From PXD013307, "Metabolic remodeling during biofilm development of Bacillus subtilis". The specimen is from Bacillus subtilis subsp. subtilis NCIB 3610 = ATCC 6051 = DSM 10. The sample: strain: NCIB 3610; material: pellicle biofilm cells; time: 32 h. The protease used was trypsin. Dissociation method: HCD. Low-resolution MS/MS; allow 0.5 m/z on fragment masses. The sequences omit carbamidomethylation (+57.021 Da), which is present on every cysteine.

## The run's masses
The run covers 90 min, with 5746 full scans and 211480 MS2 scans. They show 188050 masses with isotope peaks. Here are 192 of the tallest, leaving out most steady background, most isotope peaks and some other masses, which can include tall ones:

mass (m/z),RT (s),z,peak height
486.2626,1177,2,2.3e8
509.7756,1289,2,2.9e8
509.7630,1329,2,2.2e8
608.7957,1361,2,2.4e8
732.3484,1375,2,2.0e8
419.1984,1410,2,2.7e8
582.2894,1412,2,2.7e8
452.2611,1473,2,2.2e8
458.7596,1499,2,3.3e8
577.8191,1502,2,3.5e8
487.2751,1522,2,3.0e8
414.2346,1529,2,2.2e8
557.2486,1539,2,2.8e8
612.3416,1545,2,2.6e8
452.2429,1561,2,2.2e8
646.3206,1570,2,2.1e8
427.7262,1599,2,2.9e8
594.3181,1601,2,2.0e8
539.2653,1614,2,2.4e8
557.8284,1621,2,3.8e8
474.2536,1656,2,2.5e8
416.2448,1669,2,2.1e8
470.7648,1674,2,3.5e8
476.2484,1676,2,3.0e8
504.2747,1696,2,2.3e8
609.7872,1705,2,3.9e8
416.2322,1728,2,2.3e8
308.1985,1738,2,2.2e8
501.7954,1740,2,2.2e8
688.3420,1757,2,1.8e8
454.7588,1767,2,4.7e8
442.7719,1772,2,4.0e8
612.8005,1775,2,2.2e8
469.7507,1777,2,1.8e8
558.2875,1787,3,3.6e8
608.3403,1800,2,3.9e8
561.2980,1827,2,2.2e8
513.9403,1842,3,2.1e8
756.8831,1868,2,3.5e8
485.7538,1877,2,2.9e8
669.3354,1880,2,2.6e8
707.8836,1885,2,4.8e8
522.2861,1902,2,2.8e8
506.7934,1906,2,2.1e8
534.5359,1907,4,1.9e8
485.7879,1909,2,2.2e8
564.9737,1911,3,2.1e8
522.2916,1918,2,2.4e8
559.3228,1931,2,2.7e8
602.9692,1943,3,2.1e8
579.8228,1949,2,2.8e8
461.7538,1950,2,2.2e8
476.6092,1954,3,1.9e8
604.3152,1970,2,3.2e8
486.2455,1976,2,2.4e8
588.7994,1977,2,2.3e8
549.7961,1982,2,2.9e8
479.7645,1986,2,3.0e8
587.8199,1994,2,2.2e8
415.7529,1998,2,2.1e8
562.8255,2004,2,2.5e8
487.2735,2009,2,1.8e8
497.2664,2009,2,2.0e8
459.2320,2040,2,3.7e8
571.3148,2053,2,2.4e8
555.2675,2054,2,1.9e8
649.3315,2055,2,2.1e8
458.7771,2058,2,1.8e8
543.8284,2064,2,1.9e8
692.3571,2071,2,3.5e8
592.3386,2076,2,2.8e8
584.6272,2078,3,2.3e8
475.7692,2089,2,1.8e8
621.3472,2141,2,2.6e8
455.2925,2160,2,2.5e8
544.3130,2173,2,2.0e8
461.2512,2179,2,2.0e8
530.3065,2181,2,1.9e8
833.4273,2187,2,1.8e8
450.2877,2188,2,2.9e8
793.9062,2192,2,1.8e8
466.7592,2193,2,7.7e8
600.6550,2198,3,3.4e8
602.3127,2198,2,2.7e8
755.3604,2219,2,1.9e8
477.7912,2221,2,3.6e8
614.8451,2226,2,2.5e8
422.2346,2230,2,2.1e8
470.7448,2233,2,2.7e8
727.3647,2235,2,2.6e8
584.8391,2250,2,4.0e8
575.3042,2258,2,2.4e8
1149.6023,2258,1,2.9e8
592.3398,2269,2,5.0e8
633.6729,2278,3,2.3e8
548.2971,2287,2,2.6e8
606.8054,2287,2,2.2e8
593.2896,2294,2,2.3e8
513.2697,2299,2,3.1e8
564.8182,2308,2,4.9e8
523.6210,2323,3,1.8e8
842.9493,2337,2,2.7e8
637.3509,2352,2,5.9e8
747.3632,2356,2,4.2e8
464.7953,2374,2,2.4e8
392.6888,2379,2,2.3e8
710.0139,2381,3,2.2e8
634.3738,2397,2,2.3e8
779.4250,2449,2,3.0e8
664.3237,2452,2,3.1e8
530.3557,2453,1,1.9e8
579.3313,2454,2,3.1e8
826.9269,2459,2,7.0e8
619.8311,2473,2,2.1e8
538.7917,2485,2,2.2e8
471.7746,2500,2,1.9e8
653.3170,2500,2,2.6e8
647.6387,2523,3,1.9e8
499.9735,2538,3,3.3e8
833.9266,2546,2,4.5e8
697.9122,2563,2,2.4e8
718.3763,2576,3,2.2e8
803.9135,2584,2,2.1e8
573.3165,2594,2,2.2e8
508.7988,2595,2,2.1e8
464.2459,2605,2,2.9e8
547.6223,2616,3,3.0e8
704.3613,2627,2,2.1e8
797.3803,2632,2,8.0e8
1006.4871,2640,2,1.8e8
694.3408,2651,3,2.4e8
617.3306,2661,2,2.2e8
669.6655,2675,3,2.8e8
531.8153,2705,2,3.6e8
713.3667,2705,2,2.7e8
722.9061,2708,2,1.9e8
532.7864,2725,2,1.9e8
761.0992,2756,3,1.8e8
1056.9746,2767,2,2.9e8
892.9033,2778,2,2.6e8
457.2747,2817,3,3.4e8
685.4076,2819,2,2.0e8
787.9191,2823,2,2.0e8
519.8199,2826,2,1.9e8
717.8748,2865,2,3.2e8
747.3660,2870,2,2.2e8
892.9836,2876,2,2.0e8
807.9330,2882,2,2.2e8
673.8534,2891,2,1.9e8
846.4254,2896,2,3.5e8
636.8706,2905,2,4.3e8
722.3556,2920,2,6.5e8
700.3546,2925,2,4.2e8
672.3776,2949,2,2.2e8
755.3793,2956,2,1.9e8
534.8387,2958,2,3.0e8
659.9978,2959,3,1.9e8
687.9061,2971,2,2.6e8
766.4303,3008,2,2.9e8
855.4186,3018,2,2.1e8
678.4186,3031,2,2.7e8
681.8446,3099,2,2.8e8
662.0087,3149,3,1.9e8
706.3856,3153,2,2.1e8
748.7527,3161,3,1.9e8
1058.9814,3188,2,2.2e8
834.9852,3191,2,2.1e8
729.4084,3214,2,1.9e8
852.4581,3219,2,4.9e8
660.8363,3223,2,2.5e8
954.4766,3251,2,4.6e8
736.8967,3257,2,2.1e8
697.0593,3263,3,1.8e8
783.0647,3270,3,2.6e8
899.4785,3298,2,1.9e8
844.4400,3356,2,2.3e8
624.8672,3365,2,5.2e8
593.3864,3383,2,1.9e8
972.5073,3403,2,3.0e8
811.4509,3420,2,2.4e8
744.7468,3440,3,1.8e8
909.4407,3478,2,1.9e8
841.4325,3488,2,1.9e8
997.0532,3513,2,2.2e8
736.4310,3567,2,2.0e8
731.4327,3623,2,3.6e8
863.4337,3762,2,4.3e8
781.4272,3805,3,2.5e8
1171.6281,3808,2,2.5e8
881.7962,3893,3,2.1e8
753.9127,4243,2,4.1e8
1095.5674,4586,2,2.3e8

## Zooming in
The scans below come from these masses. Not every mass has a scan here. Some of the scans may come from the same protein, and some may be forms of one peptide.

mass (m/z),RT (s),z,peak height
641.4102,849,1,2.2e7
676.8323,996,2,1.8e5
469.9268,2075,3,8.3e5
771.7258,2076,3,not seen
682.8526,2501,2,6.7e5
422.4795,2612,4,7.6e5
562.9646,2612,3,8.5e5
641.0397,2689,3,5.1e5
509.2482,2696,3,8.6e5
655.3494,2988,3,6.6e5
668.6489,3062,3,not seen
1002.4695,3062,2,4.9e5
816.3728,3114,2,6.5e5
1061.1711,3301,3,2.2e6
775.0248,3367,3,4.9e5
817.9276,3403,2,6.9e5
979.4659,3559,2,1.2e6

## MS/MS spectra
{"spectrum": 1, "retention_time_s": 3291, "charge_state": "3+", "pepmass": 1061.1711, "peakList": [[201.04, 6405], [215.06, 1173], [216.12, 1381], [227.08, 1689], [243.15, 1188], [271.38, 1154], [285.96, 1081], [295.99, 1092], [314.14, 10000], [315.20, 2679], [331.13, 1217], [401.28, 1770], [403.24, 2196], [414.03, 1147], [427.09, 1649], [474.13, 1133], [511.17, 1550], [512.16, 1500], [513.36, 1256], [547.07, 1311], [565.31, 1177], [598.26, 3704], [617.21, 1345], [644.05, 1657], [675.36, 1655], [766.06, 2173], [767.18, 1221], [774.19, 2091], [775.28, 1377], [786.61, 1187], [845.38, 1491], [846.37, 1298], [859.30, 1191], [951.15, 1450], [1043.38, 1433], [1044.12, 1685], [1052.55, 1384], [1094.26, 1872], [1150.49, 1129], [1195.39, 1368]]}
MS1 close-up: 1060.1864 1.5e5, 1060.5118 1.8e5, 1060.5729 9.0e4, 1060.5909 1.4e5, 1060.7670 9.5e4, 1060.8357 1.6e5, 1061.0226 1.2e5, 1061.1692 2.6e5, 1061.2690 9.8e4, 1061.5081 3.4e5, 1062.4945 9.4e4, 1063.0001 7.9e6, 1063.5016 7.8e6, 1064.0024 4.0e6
Ranked matches: {"AELLSQSENDFSTLVTDSNTFDEFSQKK with an M+1 precursor": "85%"}
Protein: Putative hydrolase YbfO (ybfO, O31455)
Peaks accounted for:
201.04 → b_2
314.14 → b_3
403.24 → y_3
427.09 → b_4
565.31 → y_9++
1150.49 → b_21++

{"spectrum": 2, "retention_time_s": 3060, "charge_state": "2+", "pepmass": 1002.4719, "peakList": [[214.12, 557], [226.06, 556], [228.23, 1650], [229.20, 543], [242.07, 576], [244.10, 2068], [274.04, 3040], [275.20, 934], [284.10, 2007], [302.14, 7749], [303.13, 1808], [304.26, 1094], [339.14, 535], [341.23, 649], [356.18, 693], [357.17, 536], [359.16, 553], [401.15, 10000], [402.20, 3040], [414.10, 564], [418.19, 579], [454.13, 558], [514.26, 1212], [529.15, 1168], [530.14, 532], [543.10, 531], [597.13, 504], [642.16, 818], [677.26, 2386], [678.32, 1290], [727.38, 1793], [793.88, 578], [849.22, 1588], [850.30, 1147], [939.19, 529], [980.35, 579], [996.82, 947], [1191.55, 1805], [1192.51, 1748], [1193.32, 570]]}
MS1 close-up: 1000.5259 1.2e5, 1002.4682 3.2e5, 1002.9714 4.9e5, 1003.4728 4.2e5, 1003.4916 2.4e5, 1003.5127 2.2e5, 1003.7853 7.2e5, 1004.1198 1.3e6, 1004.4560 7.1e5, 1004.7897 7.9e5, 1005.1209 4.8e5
Ranked matches: {"DWVQLNGPNMGDYLPER": "99%"}
Protein: Putative hydrolase YbfO (ybfO, O31455)
Peaks accounted for:
274.04 → a_2
284.10 → b_2-H2O
302.14 → b_2
401.15 → y_3 or b_3
514.26 → y_4
529.15 → b_4
530.14 → b_4 isotope
642.16 → b_5
677.26 → y_5
678.32 → y_5 isotope
849.22 → y_7
980.35 → y_8
1191.55 → y_10

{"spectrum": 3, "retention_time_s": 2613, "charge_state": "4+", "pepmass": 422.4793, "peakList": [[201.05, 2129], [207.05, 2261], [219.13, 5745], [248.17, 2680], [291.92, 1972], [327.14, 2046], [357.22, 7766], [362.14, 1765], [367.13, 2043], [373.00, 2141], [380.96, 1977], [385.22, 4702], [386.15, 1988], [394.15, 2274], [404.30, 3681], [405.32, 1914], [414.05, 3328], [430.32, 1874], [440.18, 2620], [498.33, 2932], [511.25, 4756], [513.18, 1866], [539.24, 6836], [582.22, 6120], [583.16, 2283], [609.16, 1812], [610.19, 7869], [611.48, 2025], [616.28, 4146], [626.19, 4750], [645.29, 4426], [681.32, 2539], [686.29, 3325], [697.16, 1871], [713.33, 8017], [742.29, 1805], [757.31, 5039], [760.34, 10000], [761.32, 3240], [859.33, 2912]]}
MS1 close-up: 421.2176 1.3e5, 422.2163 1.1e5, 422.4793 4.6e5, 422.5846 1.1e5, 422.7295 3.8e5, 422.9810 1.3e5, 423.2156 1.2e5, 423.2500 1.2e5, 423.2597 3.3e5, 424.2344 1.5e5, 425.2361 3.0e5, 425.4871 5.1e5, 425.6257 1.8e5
Ranked matches: {"AADRPAVFVDFLHTK": "99%"}
Protein: Putative hydrolase YbfO (ybfO, O31455)
Peaks accounted for:
248.17 → y_2
291.92 → b_6++
367.13 → y_3-H2O
385.22 → y_3
430.32 → y_7++
498.33 → y_4
511.25 → b_5
513.18 → b_10-NH3++ or b_10-H2O++
539.24 → y_14+++
582.22 → b_6
583.16 → b_6 isotope
645.29 → y_5
681.32 → b_7
742.29 → y_6-H2O
760.34 → y_6
761.32 → y_6 isotope
859.33 → y_7

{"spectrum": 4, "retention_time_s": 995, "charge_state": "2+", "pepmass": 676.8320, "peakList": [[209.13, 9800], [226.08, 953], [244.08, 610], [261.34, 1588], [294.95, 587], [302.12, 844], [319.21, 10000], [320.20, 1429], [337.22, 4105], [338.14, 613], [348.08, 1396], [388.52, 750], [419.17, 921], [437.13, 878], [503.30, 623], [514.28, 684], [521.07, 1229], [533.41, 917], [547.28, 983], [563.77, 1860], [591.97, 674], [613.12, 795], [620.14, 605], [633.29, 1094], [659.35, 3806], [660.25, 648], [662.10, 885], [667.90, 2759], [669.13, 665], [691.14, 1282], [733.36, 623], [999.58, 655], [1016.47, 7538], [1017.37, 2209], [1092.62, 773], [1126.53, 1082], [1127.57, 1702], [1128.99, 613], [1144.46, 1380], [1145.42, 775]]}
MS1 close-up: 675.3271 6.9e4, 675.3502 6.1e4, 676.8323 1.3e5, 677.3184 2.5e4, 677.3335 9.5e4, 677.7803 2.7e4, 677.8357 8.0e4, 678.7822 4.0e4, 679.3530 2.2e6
Ranked matches: {"HAQPLDASNASNK": "99%"}
Protein: Putative hydrolase YbfO (ybfO, O31455)
Peaks accounted for:
209.13 → b_2
244.08 → y_2-NH3
261.34 → y_2
319.21 → b_3-H2O
337.22 → b_3
348.08 → y_3
419.17 → y_4
503.30 → b_10++
533.41 → y_5
547.28 → b_5
563.77 → y_11-H2O++
620.14 → y_6
662.10 → b_6
667.90 → parent-H2O++
691.14 → y_7
733.36 → b_7
999.58 → y_10-NH3
1016.47 → y_10
1017.37 → y_10 isotope
1092.62 → b_11
1126.53 → y_11-H2O
1127.57 → y_11-NH3
1144.46 → y_11
1145.42 → y_11 isotope

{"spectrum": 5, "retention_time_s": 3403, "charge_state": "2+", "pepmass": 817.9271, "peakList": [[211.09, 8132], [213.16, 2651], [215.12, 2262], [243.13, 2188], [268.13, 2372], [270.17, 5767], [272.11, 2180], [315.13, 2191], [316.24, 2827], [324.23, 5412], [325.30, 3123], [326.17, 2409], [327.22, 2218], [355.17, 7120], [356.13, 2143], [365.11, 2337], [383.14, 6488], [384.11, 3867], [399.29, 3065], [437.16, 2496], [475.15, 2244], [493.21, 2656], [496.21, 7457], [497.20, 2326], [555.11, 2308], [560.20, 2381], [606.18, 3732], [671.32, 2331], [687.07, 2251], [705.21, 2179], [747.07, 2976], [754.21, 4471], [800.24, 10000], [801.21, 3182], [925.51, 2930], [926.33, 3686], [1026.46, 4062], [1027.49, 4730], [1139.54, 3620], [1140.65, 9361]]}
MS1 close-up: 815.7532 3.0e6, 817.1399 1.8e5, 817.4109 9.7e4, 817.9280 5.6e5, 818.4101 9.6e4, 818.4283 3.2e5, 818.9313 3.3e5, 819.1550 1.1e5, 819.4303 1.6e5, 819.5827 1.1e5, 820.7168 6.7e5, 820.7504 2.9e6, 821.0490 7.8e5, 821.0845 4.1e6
Ranked matches: {"GDPLILTGFDIQSMK": "99%"}
Protein: Putative hydrolase YbfO (ybfO, O31455)
Peaks accounted for:
270.17 → b_3
355.17 → a_4
365.11 → y_3 or b_4-H2O
383.14 → b_4
475.15 → y_4-H2O
493.21 → y_4
496.21 → b_5
497.20 → b_5 isotope
606.18 → y_5
925.51 → y_8
1026.46 → y_9
1139.54 → y_10

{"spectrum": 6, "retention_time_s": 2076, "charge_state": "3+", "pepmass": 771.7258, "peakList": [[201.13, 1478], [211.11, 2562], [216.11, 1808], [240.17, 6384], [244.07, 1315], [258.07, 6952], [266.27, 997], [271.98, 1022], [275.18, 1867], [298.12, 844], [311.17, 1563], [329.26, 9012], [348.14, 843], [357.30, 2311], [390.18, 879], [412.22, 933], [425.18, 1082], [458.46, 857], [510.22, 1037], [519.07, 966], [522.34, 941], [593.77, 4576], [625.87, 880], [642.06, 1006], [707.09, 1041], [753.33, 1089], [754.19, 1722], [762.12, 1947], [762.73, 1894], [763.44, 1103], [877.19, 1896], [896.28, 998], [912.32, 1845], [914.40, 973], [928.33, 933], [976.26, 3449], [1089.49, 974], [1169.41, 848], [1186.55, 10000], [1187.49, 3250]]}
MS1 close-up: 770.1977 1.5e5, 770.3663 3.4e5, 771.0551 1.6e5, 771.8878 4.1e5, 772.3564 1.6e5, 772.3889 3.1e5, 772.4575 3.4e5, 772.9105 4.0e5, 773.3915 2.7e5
Ranked matches: unknown

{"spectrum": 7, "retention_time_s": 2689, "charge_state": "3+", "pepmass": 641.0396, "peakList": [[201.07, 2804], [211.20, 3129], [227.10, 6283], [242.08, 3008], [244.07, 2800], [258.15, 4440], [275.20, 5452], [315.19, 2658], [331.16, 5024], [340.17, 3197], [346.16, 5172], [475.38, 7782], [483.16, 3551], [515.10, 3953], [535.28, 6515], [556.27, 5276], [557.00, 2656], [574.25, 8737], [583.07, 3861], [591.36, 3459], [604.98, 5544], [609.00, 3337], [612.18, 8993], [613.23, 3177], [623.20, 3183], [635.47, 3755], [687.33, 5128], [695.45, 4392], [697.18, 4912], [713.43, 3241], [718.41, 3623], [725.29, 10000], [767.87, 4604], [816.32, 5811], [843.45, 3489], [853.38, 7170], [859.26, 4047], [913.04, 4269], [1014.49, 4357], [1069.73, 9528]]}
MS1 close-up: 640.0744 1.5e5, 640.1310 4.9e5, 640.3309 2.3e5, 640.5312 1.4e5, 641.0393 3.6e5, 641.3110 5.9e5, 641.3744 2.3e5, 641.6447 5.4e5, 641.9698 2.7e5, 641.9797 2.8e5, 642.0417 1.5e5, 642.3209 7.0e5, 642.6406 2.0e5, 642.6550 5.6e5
Ranked matches: {"TVKPVTSPPPSGSLEALLK": "60%"}
Protein: Putative hydrolase YbfO (ybfO, O31455), if the peptide is right
Peaks accounted for:
201.07 → b_2
556.27 → y_11++
604.98 → y_12++
713.43 → b_7
1014.49 → y_10

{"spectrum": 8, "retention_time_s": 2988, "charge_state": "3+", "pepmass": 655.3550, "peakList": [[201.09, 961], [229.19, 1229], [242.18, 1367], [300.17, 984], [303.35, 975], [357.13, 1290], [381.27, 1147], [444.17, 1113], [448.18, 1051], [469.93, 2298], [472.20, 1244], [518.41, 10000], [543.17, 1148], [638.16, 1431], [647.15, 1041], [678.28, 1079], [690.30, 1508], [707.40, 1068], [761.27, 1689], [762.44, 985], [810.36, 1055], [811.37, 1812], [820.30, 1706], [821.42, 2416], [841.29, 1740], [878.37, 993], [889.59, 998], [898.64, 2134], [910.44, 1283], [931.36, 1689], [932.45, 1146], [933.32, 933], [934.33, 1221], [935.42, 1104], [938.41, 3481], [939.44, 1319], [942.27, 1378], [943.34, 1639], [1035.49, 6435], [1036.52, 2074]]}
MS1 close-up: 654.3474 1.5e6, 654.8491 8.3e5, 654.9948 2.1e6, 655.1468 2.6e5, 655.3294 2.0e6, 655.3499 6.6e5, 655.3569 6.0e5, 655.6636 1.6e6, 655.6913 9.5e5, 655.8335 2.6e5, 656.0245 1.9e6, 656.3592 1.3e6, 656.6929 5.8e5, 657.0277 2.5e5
Ranked matches: none found

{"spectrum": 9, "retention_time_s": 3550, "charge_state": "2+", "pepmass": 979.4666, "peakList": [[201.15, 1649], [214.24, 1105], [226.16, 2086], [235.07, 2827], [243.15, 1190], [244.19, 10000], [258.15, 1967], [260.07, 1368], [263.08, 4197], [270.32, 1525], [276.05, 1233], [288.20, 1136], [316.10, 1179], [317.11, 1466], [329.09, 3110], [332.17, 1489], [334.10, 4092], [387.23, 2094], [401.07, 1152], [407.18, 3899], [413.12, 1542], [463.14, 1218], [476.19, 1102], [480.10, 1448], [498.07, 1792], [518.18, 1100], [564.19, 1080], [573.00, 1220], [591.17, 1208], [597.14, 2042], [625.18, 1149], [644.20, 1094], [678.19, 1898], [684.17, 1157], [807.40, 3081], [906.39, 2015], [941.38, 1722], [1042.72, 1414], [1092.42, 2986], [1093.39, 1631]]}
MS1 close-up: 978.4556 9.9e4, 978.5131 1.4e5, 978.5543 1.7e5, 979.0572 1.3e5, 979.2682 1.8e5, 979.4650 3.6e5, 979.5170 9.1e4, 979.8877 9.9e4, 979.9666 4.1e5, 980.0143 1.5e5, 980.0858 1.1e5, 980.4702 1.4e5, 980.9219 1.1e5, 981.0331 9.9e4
Ranked matches: {"MMAEQFQWVADTLYPK": "99%"}
Protein: Putative hydrolase YbfO (ybfO, O31455)
Peaks accounted for:
226.16 → y_2-H2O
235.07 → a_2
244.19 → y_2
263.08 → b_2
316.10 → b_3-H2O
317.11 → b_3-NH3
334.10 → b_3
407.18 → y_3
463.14 → b_4
591.17 → b_5
807.40 → y_7
906.39 → y_8
1092.42 → y_9
1093.39 → y_9 isotope

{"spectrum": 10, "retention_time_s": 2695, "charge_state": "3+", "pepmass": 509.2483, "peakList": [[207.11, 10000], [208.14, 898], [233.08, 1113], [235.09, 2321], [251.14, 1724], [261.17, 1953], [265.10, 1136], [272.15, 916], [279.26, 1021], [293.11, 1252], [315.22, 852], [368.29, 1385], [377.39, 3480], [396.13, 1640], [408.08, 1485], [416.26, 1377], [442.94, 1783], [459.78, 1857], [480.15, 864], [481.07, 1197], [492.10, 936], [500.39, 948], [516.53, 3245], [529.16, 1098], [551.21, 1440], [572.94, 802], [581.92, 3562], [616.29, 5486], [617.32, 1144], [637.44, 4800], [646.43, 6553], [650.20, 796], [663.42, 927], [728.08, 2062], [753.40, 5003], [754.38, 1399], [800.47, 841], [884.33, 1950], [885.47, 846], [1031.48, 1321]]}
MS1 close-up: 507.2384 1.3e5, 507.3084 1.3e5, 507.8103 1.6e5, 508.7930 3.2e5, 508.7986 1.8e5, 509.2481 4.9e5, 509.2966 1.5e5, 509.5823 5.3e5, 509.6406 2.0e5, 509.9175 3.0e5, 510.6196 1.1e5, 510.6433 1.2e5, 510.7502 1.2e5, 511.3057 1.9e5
Ranked matches: {"AYEMFMHSLQLR": "99%"}
Protein: Putative hydrolase YbfO (ybfO, O31455)
Peaks accounted for:
207.11 → a_2
235.09 → b_2
265.10 → y_4++
368.29 → y_6-H2O++
377.39 → y_6++
416.26 → y_3
442.94 → y_7++
516.53 → y_8++
529.16 → y_4
572.94 → y_9-H2O++
581.92 → y_9++
616.29 → y_5
617.32 → y_5 isotope
637.44 → y_10-H2O++
646.43 → y_10++
728.08 → y_11++
753.40 → y_6
754.38 → y_6 isotope
884.33 → y_7
885.47 → y_7 isotope
1031.48 → y_8

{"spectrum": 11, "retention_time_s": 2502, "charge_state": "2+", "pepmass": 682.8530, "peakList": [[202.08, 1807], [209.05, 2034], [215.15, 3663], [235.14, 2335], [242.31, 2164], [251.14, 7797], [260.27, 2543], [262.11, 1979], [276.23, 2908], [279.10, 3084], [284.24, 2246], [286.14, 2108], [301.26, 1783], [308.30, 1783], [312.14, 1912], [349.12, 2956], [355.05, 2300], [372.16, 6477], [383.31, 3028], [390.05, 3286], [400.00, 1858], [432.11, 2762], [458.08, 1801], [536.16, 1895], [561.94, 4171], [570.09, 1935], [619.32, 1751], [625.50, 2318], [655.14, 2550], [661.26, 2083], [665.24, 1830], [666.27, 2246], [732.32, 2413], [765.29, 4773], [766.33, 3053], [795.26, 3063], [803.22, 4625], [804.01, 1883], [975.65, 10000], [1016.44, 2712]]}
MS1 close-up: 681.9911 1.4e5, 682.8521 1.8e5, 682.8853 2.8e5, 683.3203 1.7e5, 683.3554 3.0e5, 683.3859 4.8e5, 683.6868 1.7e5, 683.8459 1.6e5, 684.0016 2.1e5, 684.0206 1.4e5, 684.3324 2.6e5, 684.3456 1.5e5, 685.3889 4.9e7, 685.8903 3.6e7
Ranked matches: {"NSFNVAATQWVK": "99%"}
Protein: Putative hydrolase YbfO (ybfO, O31455)
Peaks accounted for:
202.08 → b_2
349.12 → b_3
432.11 → y_3
561.94 → b_5
661.26 → y_5
732.32 → y_6
803.22 → y_7
1016.44 → y_9

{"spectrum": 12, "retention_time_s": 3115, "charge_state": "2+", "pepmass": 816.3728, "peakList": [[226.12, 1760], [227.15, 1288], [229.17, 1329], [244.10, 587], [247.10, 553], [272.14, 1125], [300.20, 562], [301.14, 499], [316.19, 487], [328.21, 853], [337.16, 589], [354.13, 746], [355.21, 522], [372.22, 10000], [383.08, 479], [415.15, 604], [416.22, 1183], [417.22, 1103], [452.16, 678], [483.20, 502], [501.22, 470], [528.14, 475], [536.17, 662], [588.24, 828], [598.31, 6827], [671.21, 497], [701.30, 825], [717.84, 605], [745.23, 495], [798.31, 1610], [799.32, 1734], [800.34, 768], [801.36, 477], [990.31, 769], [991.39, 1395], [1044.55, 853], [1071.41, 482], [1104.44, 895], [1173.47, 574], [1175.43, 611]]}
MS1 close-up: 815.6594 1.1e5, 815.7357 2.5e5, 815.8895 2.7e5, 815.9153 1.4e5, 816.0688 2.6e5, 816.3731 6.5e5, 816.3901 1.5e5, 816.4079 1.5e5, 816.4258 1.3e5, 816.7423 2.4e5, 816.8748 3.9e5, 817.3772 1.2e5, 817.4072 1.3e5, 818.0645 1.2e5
Ranked matches: {"IDVMETYMLEEMK": "90%"}
Protein: Putative hydrolase YbfO (ybfO, O31455)
Peaks accounted for:
229.17 → b_2
300.20 → a_3
328.21 → b_3
536.17 → y_4
588.24 → b_5
671.21 → b_6-H2O
1044.55 → y_8
1173.47 → y_9

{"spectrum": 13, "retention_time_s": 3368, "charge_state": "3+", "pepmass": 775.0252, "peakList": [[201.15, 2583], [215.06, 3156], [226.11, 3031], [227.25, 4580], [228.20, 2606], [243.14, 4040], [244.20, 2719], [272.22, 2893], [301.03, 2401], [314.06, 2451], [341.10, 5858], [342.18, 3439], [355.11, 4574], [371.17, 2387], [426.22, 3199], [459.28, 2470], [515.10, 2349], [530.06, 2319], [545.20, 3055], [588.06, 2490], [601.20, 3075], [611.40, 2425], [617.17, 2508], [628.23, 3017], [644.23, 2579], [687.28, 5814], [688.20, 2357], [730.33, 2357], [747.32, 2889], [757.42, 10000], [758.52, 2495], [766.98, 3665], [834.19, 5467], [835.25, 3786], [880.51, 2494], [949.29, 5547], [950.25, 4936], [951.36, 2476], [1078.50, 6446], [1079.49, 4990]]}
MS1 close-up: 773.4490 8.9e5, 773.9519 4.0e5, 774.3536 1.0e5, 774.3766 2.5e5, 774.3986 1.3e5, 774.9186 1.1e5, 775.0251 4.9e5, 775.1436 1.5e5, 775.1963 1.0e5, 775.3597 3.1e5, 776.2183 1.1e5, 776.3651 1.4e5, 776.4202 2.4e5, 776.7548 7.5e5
Ranked matches: {"EKLEEYPENIEDFSFFMR": "90%"}
Protein: Putative hydrolase YbfO (ybfO, O31455)
Peaks accounted for:
227.25 → y_3++
301.03 → y_4++
371.17 → b_3
644.23 → y_10-H2O++
687.28 → y_5
688.20 → y_5 isotope
834.19 → y_6
835.25 → y_6 isotope
949.29 → y_7
1078.50 → y_8
1079.49 → y_8 isotope

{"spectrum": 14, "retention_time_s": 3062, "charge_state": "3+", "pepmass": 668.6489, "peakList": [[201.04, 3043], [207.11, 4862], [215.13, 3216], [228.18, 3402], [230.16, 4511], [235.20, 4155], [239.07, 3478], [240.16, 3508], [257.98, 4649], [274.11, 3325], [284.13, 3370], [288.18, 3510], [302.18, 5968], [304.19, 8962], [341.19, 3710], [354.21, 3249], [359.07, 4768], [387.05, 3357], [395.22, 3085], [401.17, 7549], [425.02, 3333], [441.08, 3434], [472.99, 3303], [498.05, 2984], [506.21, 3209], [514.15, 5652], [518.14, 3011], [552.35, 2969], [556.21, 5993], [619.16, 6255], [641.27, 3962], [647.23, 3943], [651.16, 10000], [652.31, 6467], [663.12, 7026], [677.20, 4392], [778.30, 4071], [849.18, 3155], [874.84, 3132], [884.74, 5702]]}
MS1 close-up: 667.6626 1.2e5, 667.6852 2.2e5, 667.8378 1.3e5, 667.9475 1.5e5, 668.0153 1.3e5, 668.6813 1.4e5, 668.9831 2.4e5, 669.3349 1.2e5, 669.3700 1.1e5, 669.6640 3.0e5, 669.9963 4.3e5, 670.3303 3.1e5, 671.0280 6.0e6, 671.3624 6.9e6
The same neutral mass as scan 2, in a different charge state and at about the same time. Shared peaks include that scan's b_2, y_4, y_5 and y_7.
Ranked matches: {"DWVQLNGPNMGDYLPER": "90%"}
Protein: Putative hydrolase YbfO (ybfO, O31455)
Peaks accounted for:
274.11 → a_2
302.18 → b_2
304.19 → y_2
401.17 → y_3 or b_3
514.15 → y_4
677.20 → y_5
849.18 → y_7

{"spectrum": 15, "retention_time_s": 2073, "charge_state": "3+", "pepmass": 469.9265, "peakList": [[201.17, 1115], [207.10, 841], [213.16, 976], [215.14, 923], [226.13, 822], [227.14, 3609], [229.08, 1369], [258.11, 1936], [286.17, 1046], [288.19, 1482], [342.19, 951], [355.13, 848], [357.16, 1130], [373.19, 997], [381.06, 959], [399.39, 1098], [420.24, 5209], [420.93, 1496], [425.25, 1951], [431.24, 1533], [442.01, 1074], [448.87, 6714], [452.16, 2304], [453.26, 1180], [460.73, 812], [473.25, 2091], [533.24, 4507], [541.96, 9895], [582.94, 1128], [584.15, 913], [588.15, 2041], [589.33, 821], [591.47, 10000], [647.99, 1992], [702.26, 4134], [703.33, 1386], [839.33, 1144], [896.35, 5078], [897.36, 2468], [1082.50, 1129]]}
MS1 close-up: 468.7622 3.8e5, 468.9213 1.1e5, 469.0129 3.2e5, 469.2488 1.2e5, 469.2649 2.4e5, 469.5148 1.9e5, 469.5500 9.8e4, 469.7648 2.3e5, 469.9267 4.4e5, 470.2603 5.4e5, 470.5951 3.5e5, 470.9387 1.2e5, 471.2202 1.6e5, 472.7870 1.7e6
Ranked matches: {"IIVWGHNYHLR": "99%"}
Protein: Putative hydrolase YbfO (ybfO, O31455)
Peaks accounted for:
213.16 → y_3++
227.14 → b_2
288.19 → y_2
420.24 → y_6++
425.25 → y_3
448.87 → y_7++
541.96 → y_8++
588.15 → y_4
589.33 → y_4 isotope
591.47 → y_9++
647.99 → y_10++
702.26 → y_5
703.33 → y_5 isotope
839.33 → y_6
896.35 → y_7
897.36 → y_7 isotope
1082.50 → y_8

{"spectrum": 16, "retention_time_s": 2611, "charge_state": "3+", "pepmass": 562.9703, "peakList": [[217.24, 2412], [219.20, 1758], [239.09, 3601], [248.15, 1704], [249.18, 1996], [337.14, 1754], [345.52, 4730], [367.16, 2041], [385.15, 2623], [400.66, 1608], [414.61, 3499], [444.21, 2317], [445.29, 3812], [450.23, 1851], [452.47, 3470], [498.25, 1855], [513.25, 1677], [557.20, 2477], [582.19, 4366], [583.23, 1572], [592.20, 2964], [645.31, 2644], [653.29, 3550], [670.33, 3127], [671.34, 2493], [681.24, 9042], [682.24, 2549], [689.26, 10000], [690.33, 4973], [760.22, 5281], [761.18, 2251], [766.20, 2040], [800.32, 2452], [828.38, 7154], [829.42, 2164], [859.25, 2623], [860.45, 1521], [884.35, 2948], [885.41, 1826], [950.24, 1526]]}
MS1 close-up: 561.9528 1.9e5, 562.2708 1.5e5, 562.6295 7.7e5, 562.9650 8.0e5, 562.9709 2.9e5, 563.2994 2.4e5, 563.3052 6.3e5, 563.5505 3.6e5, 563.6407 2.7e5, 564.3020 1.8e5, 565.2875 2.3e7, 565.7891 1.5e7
Same neutral mass as scan 3, at another charge and at about the same time. Shared peaks include scan 3's b_6, b_7, y_2, y_3, y_4, y_5, y_6 and y_7.
Ranked matches: {"AADRPAVFVDFLHTK": "99%"}
Protein: Putative hydrolase YbfO (ybfO, O31455)
Peaks accounted for:
248.15 → y_2
367.16 → y_3-H2O
385.15 → y_3
414.61 → b_8++
498.25 → y_4
557.20 → parent-H2O+++
582.19 → b_6
583.23 → b_6 isotope
645.31 → y_5
681.24 → b_7
682.24 → b_7 isotope
760.22 → y_6
761.18 → y_6 isotope
828.38 → b_8
829.42 → b_8 isotope
859.25 → y_7
860.45 → y_7 isotope

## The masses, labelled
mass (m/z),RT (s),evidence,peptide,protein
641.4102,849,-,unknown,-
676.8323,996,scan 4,HAQPLDASNASNK,ybfO
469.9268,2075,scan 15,IIVWGHNYHLR,ybfO
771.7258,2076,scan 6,unknown,-
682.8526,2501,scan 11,NSFNVAATQWVK,ybfO
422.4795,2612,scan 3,AADRPAVFVDFLHTK,ybfO
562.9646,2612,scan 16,AADRPAVFVDFLHTK,ybfO
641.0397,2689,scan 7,TVKPVTSPPPSGSLEALLK (uncertain),"ybfO, if the peptide is right"
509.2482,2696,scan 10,AYEMFMHSLQLR,ybfO
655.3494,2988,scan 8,unknown,-
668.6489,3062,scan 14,DWVQLNGPNMGDYLPER,ybfO
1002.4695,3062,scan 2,DWVQLNGPNMGDYLPER,ybfO
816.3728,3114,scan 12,IDVMETYMLEEMK,ybfO
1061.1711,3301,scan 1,AELLSQSENDFSTLVTDSNTFDEFSQKK with an M+1 precursor,ybfO
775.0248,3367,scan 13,EKLEEYPENIEDFSFFMR,ybfO
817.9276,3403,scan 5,GDPLILTGFDIQSMK,ybfO
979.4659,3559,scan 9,MMAEQFQWVADTLYPK,ybfO

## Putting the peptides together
- Scans 1, 2, 3, 4, 5, 9, 10, 11, 12, 13, 14, 15 and 16: 11 peptides of Putative hydrolase YbfO (ybfO, O31455). These scans cover residues 42-54, 153-179, 186-213, 244-286, 289-304, 307-317, 326-342 and 386-400 of its 446 residues. Scan 7 may belong here too.